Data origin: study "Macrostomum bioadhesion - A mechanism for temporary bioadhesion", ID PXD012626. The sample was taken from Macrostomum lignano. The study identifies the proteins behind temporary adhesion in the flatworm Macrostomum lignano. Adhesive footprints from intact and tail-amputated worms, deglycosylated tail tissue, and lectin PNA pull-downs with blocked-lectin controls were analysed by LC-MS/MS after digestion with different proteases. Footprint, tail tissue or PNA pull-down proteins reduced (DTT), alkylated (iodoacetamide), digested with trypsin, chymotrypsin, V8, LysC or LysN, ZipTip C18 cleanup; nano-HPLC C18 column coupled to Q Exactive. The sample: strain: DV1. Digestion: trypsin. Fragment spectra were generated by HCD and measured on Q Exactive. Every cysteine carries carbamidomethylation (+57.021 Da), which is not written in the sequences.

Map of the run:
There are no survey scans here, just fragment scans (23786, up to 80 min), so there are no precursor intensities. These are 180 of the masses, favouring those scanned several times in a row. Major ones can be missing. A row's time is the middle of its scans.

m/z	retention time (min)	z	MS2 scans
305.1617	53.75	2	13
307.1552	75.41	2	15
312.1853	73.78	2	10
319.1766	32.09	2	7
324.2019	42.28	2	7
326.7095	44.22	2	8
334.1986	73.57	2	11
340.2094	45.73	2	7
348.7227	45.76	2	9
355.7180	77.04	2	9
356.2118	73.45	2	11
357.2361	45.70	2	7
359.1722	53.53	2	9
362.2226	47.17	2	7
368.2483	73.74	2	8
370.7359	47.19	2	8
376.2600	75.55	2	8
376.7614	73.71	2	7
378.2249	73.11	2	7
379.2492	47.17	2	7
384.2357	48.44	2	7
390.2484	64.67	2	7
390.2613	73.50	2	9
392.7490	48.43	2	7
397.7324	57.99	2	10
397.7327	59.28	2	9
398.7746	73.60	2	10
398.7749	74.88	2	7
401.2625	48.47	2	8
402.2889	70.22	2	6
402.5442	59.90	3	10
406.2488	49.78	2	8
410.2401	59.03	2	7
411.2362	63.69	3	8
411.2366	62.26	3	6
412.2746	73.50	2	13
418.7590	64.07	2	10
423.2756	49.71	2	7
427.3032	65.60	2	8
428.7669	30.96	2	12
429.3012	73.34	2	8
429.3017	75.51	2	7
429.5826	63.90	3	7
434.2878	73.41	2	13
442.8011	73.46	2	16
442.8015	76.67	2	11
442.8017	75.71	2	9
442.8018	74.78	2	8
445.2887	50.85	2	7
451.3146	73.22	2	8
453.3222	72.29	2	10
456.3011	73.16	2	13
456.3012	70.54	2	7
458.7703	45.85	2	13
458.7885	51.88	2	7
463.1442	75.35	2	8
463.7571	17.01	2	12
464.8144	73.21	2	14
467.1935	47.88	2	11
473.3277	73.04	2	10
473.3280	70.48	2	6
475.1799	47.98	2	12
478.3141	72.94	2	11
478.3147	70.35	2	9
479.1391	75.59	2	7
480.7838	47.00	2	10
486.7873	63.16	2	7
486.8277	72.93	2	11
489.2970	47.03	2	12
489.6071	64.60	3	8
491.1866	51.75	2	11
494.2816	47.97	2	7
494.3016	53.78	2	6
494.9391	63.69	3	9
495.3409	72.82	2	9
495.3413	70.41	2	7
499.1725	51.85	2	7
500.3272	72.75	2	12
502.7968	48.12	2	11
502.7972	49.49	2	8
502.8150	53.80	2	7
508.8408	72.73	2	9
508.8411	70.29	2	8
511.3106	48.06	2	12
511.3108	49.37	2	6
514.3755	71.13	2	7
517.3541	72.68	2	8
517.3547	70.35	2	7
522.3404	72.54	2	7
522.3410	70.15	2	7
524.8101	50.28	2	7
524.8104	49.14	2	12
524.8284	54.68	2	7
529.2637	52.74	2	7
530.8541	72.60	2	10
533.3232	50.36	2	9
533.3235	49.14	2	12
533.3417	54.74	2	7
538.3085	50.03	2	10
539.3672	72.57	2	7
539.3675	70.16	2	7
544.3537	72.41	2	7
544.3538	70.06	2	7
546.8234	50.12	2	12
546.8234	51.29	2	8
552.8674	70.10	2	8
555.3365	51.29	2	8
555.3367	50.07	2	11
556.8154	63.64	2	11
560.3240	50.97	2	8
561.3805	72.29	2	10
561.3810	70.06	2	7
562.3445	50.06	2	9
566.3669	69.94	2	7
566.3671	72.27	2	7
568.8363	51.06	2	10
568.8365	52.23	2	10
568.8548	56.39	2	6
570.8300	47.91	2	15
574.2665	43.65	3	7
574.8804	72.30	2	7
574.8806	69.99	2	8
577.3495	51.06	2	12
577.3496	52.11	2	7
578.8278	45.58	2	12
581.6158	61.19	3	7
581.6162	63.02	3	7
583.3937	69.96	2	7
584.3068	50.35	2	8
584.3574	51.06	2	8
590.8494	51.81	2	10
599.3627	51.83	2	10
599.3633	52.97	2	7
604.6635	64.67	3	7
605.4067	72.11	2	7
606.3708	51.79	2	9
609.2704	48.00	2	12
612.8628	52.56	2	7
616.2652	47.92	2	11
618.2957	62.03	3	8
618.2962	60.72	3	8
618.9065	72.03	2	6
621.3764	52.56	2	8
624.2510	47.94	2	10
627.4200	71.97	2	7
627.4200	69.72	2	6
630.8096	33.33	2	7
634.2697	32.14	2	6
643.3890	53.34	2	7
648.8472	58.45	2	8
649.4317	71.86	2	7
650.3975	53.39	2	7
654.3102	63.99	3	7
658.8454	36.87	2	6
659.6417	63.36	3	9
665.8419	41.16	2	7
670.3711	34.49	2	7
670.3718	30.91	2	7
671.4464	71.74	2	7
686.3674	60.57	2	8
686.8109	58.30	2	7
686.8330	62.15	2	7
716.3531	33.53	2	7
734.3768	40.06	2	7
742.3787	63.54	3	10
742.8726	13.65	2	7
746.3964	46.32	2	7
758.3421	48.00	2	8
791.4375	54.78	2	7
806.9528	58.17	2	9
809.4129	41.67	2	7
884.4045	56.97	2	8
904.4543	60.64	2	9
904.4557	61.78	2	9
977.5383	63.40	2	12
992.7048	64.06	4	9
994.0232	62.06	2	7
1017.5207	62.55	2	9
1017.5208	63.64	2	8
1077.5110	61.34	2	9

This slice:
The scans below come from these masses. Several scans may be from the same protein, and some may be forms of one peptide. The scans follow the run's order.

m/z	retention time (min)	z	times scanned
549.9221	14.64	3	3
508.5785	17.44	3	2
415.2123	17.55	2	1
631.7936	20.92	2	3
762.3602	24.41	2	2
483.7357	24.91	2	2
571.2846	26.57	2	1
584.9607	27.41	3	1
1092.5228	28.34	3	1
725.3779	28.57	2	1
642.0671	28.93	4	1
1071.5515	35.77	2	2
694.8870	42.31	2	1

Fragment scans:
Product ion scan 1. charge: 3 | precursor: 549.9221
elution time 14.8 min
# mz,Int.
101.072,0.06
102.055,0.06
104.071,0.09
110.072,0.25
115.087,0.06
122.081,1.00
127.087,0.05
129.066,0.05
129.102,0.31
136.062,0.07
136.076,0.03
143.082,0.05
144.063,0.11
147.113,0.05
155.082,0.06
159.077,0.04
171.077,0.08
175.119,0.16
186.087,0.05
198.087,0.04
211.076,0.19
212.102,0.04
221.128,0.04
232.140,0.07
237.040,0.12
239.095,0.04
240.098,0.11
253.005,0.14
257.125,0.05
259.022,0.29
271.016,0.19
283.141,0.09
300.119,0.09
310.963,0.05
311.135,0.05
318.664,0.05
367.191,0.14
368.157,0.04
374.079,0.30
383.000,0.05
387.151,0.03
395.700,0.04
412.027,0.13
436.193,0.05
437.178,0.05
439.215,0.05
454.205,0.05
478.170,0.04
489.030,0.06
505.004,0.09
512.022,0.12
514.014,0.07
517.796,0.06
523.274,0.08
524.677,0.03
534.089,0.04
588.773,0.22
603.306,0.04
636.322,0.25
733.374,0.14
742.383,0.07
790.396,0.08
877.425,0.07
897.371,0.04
Peak labels: 101.07 [a1] | 102.06 [imm E] | 110.07 [imm H] | 175.12 [y1] | 186.09 [b2] | 232.14 [y2] | 240.10 [b3-NH3] | 257.13 [b3] | 300.12 [int. P[+15.9949]GE] | 311.14 [b4-NH3] | 318.66 [y6²⁺] | 367.19 [y7²⁺] | 368.16 [b5-NH3] | 387.15 [int. SP[+15.9949]GE] | 395.70 [y8²⁺] | 439.22 [y9²⁺] | 454.21 [b6-H2O] | 523.27 [y5] | 588.77 [y12²⁺] | 636.32 [y6] | 733.37 [y7] | 790.40 [y8] | 877.43 [y9] | 897.37 [b11-H2O]
ID: QGAAGSP[+15.9949]GESGPP[+15.9949]GPHGR, probability 70%
From: Fibrillar collagen NC1 domain-containing protein (BOX15_Mlig004075g2, A0A267FRL5), if the peptide is right

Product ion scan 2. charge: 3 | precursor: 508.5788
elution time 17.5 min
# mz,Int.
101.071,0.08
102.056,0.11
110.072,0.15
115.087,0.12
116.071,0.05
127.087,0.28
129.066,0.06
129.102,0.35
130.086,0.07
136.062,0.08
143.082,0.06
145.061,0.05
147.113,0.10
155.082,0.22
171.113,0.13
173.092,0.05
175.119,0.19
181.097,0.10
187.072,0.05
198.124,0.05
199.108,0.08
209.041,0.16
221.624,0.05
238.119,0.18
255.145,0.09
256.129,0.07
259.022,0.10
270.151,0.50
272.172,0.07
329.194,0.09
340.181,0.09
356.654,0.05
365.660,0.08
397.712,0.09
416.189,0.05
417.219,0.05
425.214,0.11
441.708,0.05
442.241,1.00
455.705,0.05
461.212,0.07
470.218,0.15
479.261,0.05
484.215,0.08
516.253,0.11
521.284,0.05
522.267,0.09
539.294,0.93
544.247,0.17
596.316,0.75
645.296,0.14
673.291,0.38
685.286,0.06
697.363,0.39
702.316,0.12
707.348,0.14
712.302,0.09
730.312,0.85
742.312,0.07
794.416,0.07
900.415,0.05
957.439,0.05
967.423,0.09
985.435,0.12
Peak labels: 101.07 [int. GA-CO] | 102.06 [imm E] | 127.09 [int. GP-CO] | 129.07 [int. GA] | 145.06 [b2] | 155.08 [int. GP] | 171.11 [int. PT-CO] | 175.12 [y1] | 181.10 [int. PT-H2O] | 187.07 [int. EG] | 199.11 [int. PT] | 221.62 [y4²⁺] | 238.12 [int. GPT-H2O] | 255.15 [y2-NH3] | 256.13 [int. GPT] | 270.15 [y5²⁺] | 272.17 [y2] | 329.19 [y3] | 340.18 [y7-H2O²⁺] | 356.65 [b8-H2O²⁺] | 365.66 [b8²⁺] | 397.71 [y8²⁺] | 416.19 [b4] | 417.22 [y9-H2O²⁺] | 425.21 [y4-NH3] | 442.24 [y4] | 455.71 [b10-H2O²⁺] | 484.22 [b11-H2O²⁺] | 516.25 [a6] | 522.27 [y5-NH3] | 539.29 [y5] | 544.25 [b6] | 596.32 [y6] | 645.30 [a7] | 673.29 [b7] | 697.36 [y7] | 702.32 [a8] | 712.30 [b8-H2O] | 730.31 [b8] | 794.42 [y8] | 957.44 [a11] | 967.42 [b11-H2O] | 985.44 [b11]
ID: SGDRGAEGPTGPP[+15.9949]GPR, probability 90%
From: Fibrillar collagen NC1 domain-containing protein (BOX15_Mlig004075g2, A0A267FRL5)

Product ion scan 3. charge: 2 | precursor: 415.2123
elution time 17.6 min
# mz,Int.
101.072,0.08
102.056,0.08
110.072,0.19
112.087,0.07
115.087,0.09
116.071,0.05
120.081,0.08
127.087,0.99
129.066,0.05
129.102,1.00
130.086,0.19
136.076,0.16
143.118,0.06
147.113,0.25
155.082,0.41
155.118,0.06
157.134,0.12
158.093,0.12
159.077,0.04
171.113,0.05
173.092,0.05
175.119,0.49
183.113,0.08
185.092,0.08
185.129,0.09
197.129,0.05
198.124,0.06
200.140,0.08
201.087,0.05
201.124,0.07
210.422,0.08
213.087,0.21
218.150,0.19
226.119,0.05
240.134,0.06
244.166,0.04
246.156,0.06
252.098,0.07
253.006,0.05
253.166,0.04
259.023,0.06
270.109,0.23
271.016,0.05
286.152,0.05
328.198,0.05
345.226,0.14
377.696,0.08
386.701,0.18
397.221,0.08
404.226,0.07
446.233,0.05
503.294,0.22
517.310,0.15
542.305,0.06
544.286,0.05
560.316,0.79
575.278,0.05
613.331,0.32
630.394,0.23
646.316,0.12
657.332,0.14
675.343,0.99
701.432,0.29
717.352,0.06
Peak labels: 101.07 [int. AG-CO] | 112.09 [imm R-NH3] | 127.09 [a2] | 129.07 [int. AG] | 143.12 [int. GI-CO] | 155.08 [b2] | 158.09 [y1-NH3] | 159.08 [int. SA] | 171.11 [int. GI] | 175.12 [y1] | 185.09 [int. PD-CO] | 213.09 [int. PD] | 252.10 [b3-H2O] | 270.11 [b3] | 328.20 [y3-NH3] | 345.23 [y3] | 377.70 [y8-H2O²⁺] | 386.70 [y8²⁺] | 503.29 [y5] | 542.31 [y6-H2O] | 560.32 [y6] | 657.33 [y7-H2O] | 675.34 [y7]
ID: GPDGSAGIR, probability 99%
From: Fibrillar collagen NC1 domain-containing protein (BOX15_Mlig004075g2, A0A267FRL5)

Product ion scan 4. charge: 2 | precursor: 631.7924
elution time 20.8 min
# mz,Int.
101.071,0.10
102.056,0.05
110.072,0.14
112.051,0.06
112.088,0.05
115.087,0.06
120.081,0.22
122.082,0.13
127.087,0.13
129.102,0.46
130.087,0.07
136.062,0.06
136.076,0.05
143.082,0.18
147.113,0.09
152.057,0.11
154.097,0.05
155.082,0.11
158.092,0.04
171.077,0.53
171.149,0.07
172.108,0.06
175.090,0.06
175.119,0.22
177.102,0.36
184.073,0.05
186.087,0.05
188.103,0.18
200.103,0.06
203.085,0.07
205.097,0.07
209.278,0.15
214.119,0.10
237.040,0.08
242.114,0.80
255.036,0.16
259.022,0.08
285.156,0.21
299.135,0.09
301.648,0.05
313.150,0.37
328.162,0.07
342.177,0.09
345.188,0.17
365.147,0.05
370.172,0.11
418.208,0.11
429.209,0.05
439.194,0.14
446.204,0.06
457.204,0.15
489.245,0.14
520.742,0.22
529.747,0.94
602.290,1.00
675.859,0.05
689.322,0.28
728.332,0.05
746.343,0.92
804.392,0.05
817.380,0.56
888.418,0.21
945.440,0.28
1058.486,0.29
Peak labels: 112.09 [imm R-NH3] | 115.09 [int. AA-CO] | 120.08 [imm F] | 143.08 [int. AA] | 158.09 [y1-NH3] | 171.08 [int. P[+15.9949]G] | 175.12 [y1] | 177.10 [a2] | 200.10 [int. GAA] | 205.10 [b2] | 242.11 [int. P[+15.9949]GA] | 313.15 [int. P[+15.9949]GAA] | 328.16 [y3-NH3] | 345.19 [y3] | 370.17 [int. P[+15.9949]GAAG] | 418.21 [a5] | 446.20 [b5] | 457.20 [int. P[+15.9949]GAAGS] | 489.25 [y5] | 520.74 [y12-H2O²⁺] | 529.75 [y12²⁺] | 602.29 [y6] | 689.32 [y7] | 728.33 [y8-H2O] | 746.34 [y8] | 817.38 [y9] | 888.42 [y10] | 945.44 [y11] | 1058.49 [y12]
ID: GFP[+15.9949]GAAGSP[+15.9949]GSP[+15.9949]GR, probability 75%
From: Fibrillar collagen NC1 domain-containing protein (BOX15_Mlig004075g2, A0A267FRL5), if the peptide is right

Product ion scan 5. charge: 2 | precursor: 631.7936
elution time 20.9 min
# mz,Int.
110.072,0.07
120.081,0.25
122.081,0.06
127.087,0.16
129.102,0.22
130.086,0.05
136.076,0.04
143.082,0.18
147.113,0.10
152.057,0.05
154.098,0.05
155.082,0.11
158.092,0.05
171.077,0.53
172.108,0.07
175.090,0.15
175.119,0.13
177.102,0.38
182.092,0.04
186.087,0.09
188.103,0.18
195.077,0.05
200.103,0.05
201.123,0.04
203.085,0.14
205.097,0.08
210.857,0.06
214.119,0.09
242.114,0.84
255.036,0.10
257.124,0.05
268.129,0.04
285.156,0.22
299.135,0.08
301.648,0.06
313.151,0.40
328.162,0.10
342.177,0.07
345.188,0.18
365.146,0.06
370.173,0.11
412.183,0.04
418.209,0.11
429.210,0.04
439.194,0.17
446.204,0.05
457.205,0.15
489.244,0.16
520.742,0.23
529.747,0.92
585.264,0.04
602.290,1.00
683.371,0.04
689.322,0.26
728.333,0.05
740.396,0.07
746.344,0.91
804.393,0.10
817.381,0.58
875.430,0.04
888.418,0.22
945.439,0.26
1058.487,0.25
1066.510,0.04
Peak labels: 120.08 [imm F] | 143.08 [int. AA] | 158.09 [y1-NH3] | 171.08 [int. P[+15.9949]G] | 175.12 [y1] | 177.10 [a2] | 200.10 [int. GAA] | 205.10 [b2] | 242.11 [int. P[+15.9949]GA] | 257.12 [int. GAAG] | 313.15 [int. P[+15.9949]GAA] | 328.16 [y3-NH3] | 345.19 [y3] | 370.17 [int. P[+15.9949]GAAG] | 418.21 [a5] | 446.20 [b5] | 457.21 [int. P[+15.9949]GAAGS] | 489.24 [y5] | 520.74 [y12-H2O²⁺] | 529.75 [y12²⁺] | 585.26 [y6-NH3] | 602.29 [y6] | 689.32 [y7] | 728.33 [y8-H2O] | 746.34 [y8] | 817.38 [y9] | 888.42 [y10] | 945.44 [y11] | 1058.49 [y12]
ID: GFP[+15.9949]GAAGSP[+15.9949]GSP[+15.9949]GR, probability 75%
From: Fibrillar collagen NC1 domain-containing protein (BOX15_Mlig004075g2, A0A267FRL5), if the peptide is right

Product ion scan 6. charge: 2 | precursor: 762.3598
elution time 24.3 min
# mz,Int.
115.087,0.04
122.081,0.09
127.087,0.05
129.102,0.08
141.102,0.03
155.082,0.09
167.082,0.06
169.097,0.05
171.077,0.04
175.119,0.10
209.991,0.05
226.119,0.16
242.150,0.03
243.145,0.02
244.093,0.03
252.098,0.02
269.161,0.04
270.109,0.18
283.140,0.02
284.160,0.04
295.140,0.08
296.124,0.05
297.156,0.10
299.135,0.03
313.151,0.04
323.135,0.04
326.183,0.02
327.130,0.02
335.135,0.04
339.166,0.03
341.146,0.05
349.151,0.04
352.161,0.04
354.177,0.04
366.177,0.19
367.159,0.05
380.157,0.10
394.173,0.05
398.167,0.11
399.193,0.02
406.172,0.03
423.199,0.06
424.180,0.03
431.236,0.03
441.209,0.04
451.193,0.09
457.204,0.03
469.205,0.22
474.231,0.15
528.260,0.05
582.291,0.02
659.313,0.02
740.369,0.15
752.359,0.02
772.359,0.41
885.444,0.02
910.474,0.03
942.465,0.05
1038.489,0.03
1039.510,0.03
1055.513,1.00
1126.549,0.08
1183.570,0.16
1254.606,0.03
Peak labels: 127.09 [int. GP-CO] | 141.10 [int. PA-CO] | 155.08 [int. GP] | 169.10 [int. PA] | 171.08 [int. P[+15.9949]G] | 175.12 [y1] | 226.12 [int. GPA] | 252.10 [b3-H2O] | 270.11 [b3] | 283.14 [int. GPAG] | 284.16 [int. P[+15.9949]GL] | 297.16 [int. PAGA] | 299.14 [int. P[+15.9949]GQ] | 313.15 [a4] | 323.14 [b4-H2O] | 341.15 [b4] | 380.16 [b5-H2O] | 398.17 [b5] | 441.21 [a6] | 451.19 [b6-H2O] | 457.20 [y4-NH3] | 469.21 [b6] | 474.23 [y4] | 528.26 [y10²⁺] | 582.29 [int. P[+15.9949]GLP[+15.9949]GQ] | 659.31 [y6] | 752.36 [b9] | 772.36 [y7] | 885.44 [y8] | 942.47 [y9] | 1038.49 [y10-NH3] | 1055.51 [y10] | 1126.55 [y11] | 1183.57 [y12] | 1254.61 [y13]
ID: DGPAGAP[+15.9949]GLP[+15.9949]GQP[+15.9949]GER, probability 75%
From: Fibrillar collagen NC1 domain-containing protein (BOX15_Mlig004075g2, A0A267FRL5), if the peptide is right

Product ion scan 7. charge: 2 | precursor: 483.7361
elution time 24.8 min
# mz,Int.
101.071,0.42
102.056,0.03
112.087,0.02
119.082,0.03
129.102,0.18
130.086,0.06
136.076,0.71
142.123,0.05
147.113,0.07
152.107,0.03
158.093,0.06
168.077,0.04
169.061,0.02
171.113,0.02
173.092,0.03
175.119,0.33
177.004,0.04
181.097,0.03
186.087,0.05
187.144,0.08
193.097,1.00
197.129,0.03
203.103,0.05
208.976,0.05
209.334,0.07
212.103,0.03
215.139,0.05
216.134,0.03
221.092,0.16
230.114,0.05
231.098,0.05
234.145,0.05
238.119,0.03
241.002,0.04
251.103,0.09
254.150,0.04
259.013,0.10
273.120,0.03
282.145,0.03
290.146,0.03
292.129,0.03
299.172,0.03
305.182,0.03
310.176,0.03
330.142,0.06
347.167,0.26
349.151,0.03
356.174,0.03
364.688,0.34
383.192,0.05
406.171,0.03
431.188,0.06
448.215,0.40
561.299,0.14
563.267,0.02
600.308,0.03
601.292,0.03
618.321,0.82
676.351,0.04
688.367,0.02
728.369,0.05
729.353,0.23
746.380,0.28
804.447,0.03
Peak labels: 101.07 [imm Q] | 112.09 [imm R-NH3] | 136.08 [imm Y] | 158.09 [y1-NH3] | 171.11 [int. GL] | 175.12 [y1] | 186.09 [int. QG] | 187.14 [int. LT-CO] | 193.10 [a2] | 197.13 [int. LT-H2O] | 215.14 [int. LT] | 221.09 [b2] | 273.12 [y2-NH3] | 290.15 [y2] | 292.13 [int. YQ] | 299.17 [int. QGL] | 330.14 [y3-NH3] | 347.17 [y3] | 349.15 [b3] | 364.69 [y7-H2O²⁺] | 406.17 [b4] | 431.19 [y4-NH3] | 448.22 [y4] | 561.30 [y5] | 600.31 [y6-H2O] | 601.29 [y6-NH3] | 618.32 [y6] | 728.37 [y7-H2O] | 729.35 [y7-NH3] | 746.38 [y7]
ID: GYQGLTGDR, probability 99%
From: Fibrillar collagen NC1 domain-containing protein (BOX15_Mlig004075g2, A0A267FRL5)

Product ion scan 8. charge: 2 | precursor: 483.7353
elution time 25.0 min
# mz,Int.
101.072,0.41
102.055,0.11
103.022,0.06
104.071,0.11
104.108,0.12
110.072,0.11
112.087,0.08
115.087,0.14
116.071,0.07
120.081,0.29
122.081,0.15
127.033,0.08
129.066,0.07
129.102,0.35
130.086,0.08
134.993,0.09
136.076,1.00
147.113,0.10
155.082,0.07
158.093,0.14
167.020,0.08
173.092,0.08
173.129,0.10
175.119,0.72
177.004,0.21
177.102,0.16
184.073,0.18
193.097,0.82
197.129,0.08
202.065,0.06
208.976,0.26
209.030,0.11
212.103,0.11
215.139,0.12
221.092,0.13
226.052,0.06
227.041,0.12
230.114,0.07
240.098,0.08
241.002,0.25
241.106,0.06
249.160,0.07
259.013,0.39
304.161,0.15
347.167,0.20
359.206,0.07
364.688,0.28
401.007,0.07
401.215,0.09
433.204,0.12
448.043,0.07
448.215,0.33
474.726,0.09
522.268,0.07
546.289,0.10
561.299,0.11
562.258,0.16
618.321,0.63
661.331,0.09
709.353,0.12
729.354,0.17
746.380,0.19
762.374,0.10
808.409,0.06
The same precursor as scan 7 and at about the same time. The peaks in common include that scan's b2, y1, y3, y4, y5, y6 and y7.
Peak labels: 101.07 [imm Q] | 112.09 [imm R-NH3] | 136.08 [imm Y] | 158.09 [y1-NH3] | 175.12 [y1] | 193.10 [a2] | 197.13 [int. LT-H2O] | 215.14 [int. LT] | 221.09 [b2] | 347.17 [y3] | 364.69 [y7-H2O²⁺] | 448.22 [y4] | 474.73 [precursor-H2O²⁺] | 561.30 [y5] | 618.32 [y6] | 729.35 [y7-NH3] | 746.38 [y7]
ID: GYQGLTGDR, probability 99%
From: Fibrillar collagen NC1 domain-containing protein (BOX15_Mlig004075g2, A0A267FRL5)

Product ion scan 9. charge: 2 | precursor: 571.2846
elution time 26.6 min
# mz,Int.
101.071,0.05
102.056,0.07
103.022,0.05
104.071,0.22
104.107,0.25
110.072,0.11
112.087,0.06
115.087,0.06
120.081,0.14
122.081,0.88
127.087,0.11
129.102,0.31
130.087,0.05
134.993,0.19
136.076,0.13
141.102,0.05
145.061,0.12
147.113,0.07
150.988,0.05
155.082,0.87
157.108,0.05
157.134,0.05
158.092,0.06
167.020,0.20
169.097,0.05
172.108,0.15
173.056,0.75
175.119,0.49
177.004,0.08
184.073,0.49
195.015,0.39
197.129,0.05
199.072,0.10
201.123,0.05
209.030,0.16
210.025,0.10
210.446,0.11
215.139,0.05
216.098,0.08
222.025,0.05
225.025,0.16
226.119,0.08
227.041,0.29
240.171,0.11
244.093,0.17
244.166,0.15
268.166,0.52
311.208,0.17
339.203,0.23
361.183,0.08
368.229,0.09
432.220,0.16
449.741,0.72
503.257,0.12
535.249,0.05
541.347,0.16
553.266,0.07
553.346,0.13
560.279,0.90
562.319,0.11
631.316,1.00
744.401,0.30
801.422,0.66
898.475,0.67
Peak labels: 102.06 [imm E] | 112.09 [imm R-NH3] | 127.09 [int. PG-CO] | 141.10 [int. AP-CO] | 145.06 [a2] | 155.08 [int. PG] | 157.11 [y1-H2O] | 158.09 [y1-NH3] | 169.10 [int. AP] | 173.06 [b2] | 175.12 [y1] | 216.10 [a3] | 226.12 [int. GAP] | 244.09 [b3] | 268.17 [int. PGL] | 339.20 [int. APGL] | 361.18 [y3] | 432.22 [y4] | 449.74 [y10²⁺] | 503.26 [y5] | 560.28 [y6] | 631.32 [y7] | 744.40 [y8] | 801.42 [y9] | 898.48 [y10]
ID: DGAPGLAGAAGER, probability 99%
From: Fibrillar collagen NC1 domain-containing protein (BOX15_Mlig004075g2, A0A267FRL5)

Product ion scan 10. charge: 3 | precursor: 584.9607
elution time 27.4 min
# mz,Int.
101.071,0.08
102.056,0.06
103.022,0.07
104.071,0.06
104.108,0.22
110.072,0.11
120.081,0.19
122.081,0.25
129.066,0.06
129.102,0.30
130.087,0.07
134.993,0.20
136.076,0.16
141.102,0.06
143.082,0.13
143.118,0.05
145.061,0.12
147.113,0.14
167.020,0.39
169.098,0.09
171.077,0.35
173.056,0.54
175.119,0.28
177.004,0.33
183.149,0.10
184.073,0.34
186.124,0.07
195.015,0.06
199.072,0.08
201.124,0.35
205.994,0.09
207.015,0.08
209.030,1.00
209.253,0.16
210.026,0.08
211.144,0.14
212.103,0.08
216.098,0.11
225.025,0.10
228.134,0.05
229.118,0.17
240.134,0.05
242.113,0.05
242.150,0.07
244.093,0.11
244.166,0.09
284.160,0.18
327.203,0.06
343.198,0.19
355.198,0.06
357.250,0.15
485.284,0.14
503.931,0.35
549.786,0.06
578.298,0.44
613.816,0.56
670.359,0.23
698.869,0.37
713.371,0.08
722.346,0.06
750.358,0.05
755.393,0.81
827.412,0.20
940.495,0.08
Peak labels: 102.06 [imm E] | 145.06 [a2] | 173.06 [b2] | 175.12 [y1] | 216.10 [a3] | 242.11 [int. GAP[+15.9949]] | 242.15 [int. GLA] | 244.09 [b3] | 284.16 [int. P[+15.9949]GL] | 355.20 [int. AP[+15.9949]GL] | 503.93 [y16³⁺] | 549.79 [y11²⁺] | 578.30 [y12²⁺] | 613.82 [y13²⁺] | 670.36 [y14²⁺] | 698.87 [y15²⁺] | 755.39 [y16²⁺]
ID: DGAP[+15.9949]GLAGAAGERGPVGER, probability 40%
From: Fibrillar collagen NC1 domain-containing protein (BOX15_Mlig004075g2, A0A267FRL5), if the peptide is right

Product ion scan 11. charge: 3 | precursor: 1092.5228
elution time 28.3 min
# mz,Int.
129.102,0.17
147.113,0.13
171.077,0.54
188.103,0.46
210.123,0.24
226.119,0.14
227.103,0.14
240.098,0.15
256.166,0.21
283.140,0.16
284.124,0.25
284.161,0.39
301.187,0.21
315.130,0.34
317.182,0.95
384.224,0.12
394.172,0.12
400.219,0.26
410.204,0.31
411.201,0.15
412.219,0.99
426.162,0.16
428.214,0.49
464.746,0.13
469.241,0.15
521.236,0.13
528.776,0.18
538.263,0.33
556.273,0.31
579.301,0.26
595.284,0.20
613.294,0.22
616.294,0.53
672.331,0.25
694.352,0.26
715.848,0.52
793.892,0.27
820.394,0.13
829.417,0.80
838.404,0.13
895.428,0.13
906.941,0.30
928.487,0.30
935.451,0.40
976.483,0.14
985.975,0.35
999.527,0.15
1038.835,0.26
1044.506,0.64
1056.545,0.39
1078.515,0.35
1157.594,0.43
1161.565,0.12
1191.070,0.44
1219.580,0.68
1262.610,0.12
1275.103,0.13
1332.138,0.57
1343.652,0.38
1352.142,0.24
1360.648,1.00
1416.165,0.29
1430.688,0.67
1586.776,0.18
Peak labels: 129.10 [y1-H2O] | 147.11 [y1] | 171.08 [int. P[+15.9949]G] | 226.12 [int. PQ] | 227.10 [int. PE] | 240.10 [b3-H2O] | 283.14 [int. QGP] | 284.12 [int. GPE] | 284.16 [int. P[+15.9949]GL] | 315.13 [b4] | 317.18 [y3] | 400.22 [a5] | 410.20 [b5-H2O] | 411.20 [int. QGPQ] | 412.22 [int. P[+15.9949]GLQ] | 428.21 [b5] | 464.75 [y9²⁺] | 469.24 [int. P[+15.9949]GLQG] | 528.78 [y11²⁺] | 538.26 [b6-H2O] | 556.27 [b6] | 579.30 [y12²⁺] | 595.28 [b7-H2O] | 613.29 [b7] | 616.29 [y6] | 672.33 [y14²⁺] | 715.85 [y15²⁺] | 793.89 [y17²⁺] | 820.39 [b9-H2O] | 829.42 [y8] | 838.40 [b9] | 895.43 [b10] | 906.94 [y19²⁺] | 928.49 [y9] | 935.45 [y20²⁺] | 985.98 [y21²⁺] | 999.53 [y10] | 1044.51 [y33³⁺] | 1056.55 [y11] | 1078.52 [y23²⁺] | 1157.59 [y12] | 1191.07 [y25²⁺] | 1219.58 [y26²⁺] | 1275.10 [y27-NH3²⁺] | 1332.14 [y28²⁺] | 1343.65 [y14] | 1352.14 [y29-NH3²⁺] | 1360.65 [y29²⁺] | 1416.17 [y30-NH3²⁺] | 1430.69 [y15] | 1586.78 [y17]
ID: GSP[+15.9949]GLQGPQGPQGQTGPEGVSGETGAVGRP[+15.9949]GEP[+15.9949]GK, probability 70%
From: Fibrillar collagen NC1 domain-containing protein (BOX15_Mlig004075g2, A0A267FRL5), if the peptide is right

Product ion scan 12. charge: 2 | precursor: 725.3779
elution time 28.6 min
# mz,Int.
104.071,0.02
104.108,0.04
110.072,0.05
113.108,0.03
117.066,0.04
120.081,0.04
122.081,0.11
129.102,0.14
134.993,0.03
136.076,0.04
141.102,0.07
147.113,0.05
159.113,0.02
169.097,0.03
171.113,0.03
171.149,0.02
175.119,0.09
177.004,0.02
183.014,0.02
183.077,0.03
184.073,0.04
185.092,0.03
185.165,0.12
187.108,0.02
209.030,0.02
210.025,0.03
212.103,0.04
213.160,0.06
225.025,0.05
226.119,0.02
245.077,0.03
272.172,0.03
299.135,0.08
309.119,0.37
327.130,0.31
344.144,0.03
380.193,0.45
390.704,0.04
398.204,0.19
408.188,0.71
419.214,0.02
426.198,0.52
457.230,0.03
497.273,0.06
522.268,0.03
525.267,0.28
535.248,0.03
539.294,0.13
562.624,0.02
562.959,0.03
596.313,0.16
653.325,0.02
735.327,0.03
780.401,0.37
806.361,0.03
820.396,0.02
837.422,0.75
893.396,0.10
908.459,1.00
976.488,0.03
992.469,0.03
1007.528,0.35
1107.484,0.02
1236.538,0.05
Peak labels: 159.11 [int. SV-CO] | 169.10 [int. SV-H2O] | 171.11 [int. VA] | 175.12 [y1] | 183.08 [b2-NH3] | 185.09 [int. P[+15.9949]A] | 187.11 [int. SV] | 226.12 [int. AGP] | 272.17 [y2] | 299.14 [int. GP[+15.9949]AG] | 327.13 [b4-NH3] | 390.70 [y8²⁺] | 419.21 [y9²⁺] | 426.20 [b5-NH3] | 522.27 [y5-NH3] | 525.27 [b6-NH3] | 539.29 [y5] | 596.31 [y6] | 653.33 [b8-NH3] | 780.40 [y8] | 820.40 [y9-NH3] | 837.42 [y9] | 908.46 [y10] | 1007.53 [y11]
ID: QAGSVVAGP[+15.9949]AGPP[+15.9949]GPR, probability 70%
From: Fibrillar collagen NC1 domain-containing protein (BOX15_Mlig004075g2, A0A267FRL5), if the peptide is right

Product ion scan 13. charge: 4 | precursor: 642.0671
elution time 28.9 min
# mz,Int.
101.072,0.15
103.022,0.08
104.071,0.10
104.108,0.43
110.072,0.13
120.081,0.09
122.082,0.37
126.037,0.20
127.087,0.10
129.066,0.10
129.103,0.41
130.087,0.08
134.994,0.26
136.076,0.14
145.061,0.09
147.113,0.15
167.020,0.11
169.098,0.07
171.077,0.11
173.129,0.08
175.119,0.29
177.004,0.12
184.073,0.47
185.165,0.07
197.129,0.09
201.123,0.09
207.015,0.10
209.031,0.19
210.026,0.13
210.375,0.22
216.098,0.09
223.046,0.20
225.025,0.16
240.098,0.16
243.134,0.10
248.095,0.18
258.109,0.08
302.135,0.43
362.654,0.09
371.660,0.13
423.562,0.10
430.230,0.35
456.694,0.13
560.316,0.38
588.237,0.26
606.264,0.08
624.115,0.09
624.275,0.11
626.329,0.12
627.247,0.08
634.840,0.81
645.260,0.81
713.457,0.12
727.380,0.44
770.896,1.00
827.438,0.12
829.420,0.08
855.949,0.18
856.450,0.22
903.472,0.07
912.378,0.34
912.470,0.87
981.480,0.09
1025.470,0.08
Peak labels: 101.07 [imm Q] | 129.07 [int. AG] | 145.06 [b2] | 171.08 [int. P[+15.9949]G] | 173.13 [int. IS-CO] | 175.12 [y1] | 201.12 [int. IS] | 216.10 [int. GSA] | 362.65 [b8-H2O²⁺] | 371.66 [b8²⁺] | 423.56 [y13³⁺] | 456.69 [b10²⁺] | 560.32 [y6] | 588.24 [b6] | 626.33 [y13-NH3²⁺] | 627.25 [b7-H2O] | 634.84 [y13²⁺] | 645.26 [b7] | 727.38 [y15²⁺] | 770.90 [y16²⁺] | 827.44 [y17²⁺] | 829.42 [y9] | 855.95 [y18²⁺] | 856.45 [y18²⁺ 13C] | 903.47 [y19-H2O²⁺] | 912.38 [b10] | 912.47 [y19²⁺] | 1025.47 [b11]
ID: GSRGDDGPP[+15.9949]GISGQP[+15.9949]GLRGPDGSAGIR, probability 40%
From: Fibrillar collagen NC1 domain-containing protein (BOX15_Mlig004075g2, A0A267FRL5), if the peptide is right

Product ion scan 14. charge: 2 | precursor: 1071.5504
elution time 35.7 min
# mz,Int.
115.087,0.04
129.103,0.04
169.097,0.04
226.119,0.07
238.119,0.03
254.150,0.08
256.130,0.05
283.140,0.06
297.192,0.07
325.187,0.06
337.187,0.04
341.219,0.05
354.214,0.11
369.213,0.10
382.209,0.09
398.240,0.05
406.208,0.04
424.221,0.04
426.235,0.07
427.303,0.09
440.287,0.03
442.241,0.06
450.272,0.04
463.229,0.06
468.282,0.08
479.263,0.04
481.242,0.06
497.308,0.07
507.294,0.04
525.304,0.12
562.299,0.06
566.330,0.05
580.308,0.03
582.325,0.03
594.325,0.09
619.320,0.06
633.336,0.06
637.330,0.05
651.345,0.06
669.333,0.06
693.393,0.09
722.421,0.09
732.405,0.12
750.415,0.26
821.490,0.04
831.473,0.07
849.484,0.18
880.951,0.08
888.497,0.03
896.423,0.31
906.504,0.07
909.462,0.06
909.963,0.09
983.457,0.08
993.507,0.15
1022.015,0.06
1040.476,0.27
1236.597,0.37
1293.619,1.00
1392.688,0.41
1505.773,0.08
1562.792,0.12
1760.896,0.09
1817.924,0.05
Peak labels: 129.10 [a2] | 169.10 [int. PA] | 226.12 [int. GPA] | 238.12 [int. GPT-H2O] | 254.15 [b3] | 256.13 [int. GPT] | 283.14 [int. GPAG] | 297.19 [a4] | 325.19 [b4] | 354.21 [a5] | 369.21 [int. PTGL] | 382.21 [b5] | 424.22 [int. PAGPT] | 442.24 [y4] | 468.28 [int. PTGLV] | 479.26 [b6] | 481.24 [int. PAGPTG] | 525.30 [int. PTGLVG] | 562.30 [b7-H2O] | 580.31 [b7] | 619.32 [b8-H2O] | 637.33 [b8] | 669.33 [y7] | 722.42 [a9] | 732.41 [b9-H2O] | 750.42 [b9] | 821.49 [a10] | 831.47 [b10-H2O] | 849.48 [b10] | 880.95 [y20²⁺] | 888.50 [b11-H2O] | 896.42 [y10] | 906.50 [b11] | 909.46 [y21²⁺] | 909.96 [y21²⁺ 13C] | 983.46 [y11] | 993.51 [y23²⁺] | 1022.02 [y24²⁺] | 1040.48 [y12] | 1236.60 [y14] | 1293.62 [y15] | 1392.69 [y16] | 1505.77 [y17] | 1562.79 [y18] | 1760.90 [y20] | 1817.92 [y21]
ID: VGPAGPTGLVGPVGSP[+15.9949]GGP[+15.9949]GGP[+15.9949]GPR, probability 65%
From: Fibrillar collagen NC1 domain-containing protein (BOX15_Mlig004075g2, A0A267FRL5), if the peptide is right

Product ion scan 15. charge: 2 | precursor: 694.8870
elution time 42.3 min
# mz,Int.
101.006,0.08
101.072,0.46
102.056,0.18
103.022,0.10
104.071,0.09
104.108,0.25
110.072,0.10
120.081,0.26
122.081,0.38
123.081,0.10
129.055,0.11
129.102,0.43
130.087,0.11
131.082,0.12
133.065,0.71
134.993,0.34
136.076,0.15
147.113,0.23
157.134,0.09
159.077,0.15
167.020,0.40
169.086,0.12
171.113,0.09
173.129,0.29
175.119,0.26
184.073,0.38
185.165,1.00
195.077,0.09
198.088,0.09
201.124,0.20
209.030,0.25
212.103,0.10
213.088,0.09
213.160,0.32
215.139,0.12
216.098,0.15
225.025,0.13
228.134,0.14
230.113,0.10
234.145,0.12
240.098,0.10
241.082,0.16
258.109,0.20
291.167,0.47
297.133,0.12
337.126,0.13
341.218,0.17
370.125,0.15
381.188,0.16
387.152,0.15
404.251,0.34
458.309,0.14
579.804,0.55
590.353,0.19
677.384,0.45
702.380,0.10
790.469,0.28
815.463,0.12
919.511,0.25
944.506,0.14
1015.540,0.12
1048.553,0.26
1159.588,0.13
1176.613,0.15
Peak labels: 101.07 [imm Q] | 102.06 [imm E] | 129.10 [y1-H2O] | 130.09 [y1-NH3] | 147.11 [y1] | 185.17 [a2] | 213.16 [b2] | 234.15 [y2] | 291.17 [y3] | 341.22 [b3] | 387.15 [int. QEE] | 404.25 [y4] | 579.80 [y11-H2O²⁺] | 590.35 [y6] | 677.38 [y7] | 790.47 [y8] | 919.51 [y9] | 1048.55 [y10] | 1159.59 [y11-NH3] | 1176.61 [y11]
ID: LVQEELSSVIGSK, probability 99%
From: F-actin-capping protein subunit beta (BOX15_Mlig005535g1, A0A267GDI0)

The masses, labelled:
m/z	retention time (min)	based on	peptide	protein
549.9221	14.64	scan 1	QGAAGSP[+15.9949]GESGPP[+15.9949]GPHGR (uncertain)	Fibrillar collagen NC1 domain-containing protein (A0A267FRL5), if the peptide is right
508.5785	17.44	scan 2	SGDRGAEGPTGPP[+15.9949]GPR	Fibrillar collagen NC1 domain-containing protein (A0A267FRL5)
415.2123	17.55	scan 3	GPDGSAGIR	Fibrillar collagen NC1 domain-containing protein (A0A267FRL5)
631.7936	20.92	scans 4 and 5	GFP[+15.9949]GAAGSP[+15.9949]GSP[+15.9949]GR (uncertain)	Fibrillar collagen NC1 domain-containing protein (A0A267FRL5), if the peptide is right
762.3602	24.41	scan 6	DGPAGAP[+15.9949]GLP[+15.9949]GQP[+15.9949]GER (uncertain)	Fibrillar collagen NC1 domain-containing protein (A0A267FRL5), if the peptide is right
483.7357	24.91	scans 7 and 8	GYQGLTGDR	Fibrillar collagen NC1 domain-containing protein (A0A267FRL5)
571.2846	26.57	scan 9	DGAPGLAGAAGER	Fibrillar collagen NC1 domain-containing protein (A0A267FRL5)
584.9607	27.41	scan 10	DGAP[+15.9949]GLAGAAGERGPVGER (only a guess)	Fibrillar collagen NC1 domain-containing protein (A0A267FRL5), if the peptide is right
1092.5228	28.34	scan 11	GSP[+15.9949]GLQGPQGPQGQTGPEGVSGETGAVGRP[+15.9949]GEP[+15.9949]GK (uncertain)	Fibrillar collagen NC1 domain-containing protein (A0A267FRL5), if the peptide is right
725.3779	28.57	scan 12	QAGSVVAGP[+15.9949]AGPP[+15.9949]GPR (uncertain)	Fibrillar collagen NC1 domain-containing protein (A0A267FRL5), if the peptide is right
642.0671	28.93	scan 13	GSRGDDGPP[+15.9949]GISGQP[+15.9949]GLRGPDGSAGIR (only a guess)	Fibrillar collagen NC1 domain-containing protein (A0A267FRL5), if the peptide is right
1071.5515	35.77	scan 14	VGPAGPTGLVGPVGSP[+15.9949]GGP[+15.9949]GGP[+15.9949]GPR (uncertain)	Fibrillar collagen NC1 domain-containing protein (A0A267FRL5), if the peptide is right
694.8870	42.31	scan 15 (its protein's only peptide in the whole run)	LVQEELSSVIGSK	F-actin-capping protein subunit beta (A0A267GDI0) (rests on one peptide)

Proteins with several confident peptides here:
- Scans 2, 3, 7, 8 and 9: 4 peptides of Fibrillar collagen NC1 domain-containing protein (BOX15_Mlig004075g2, A0A267FRL5). These scans cover residues 180-195, 352-360, 738-750 and 880-888 of its 1279 residues. Scans 1, 4, 5, 6, 10, 11, 12, 13 and 14 may belong here too.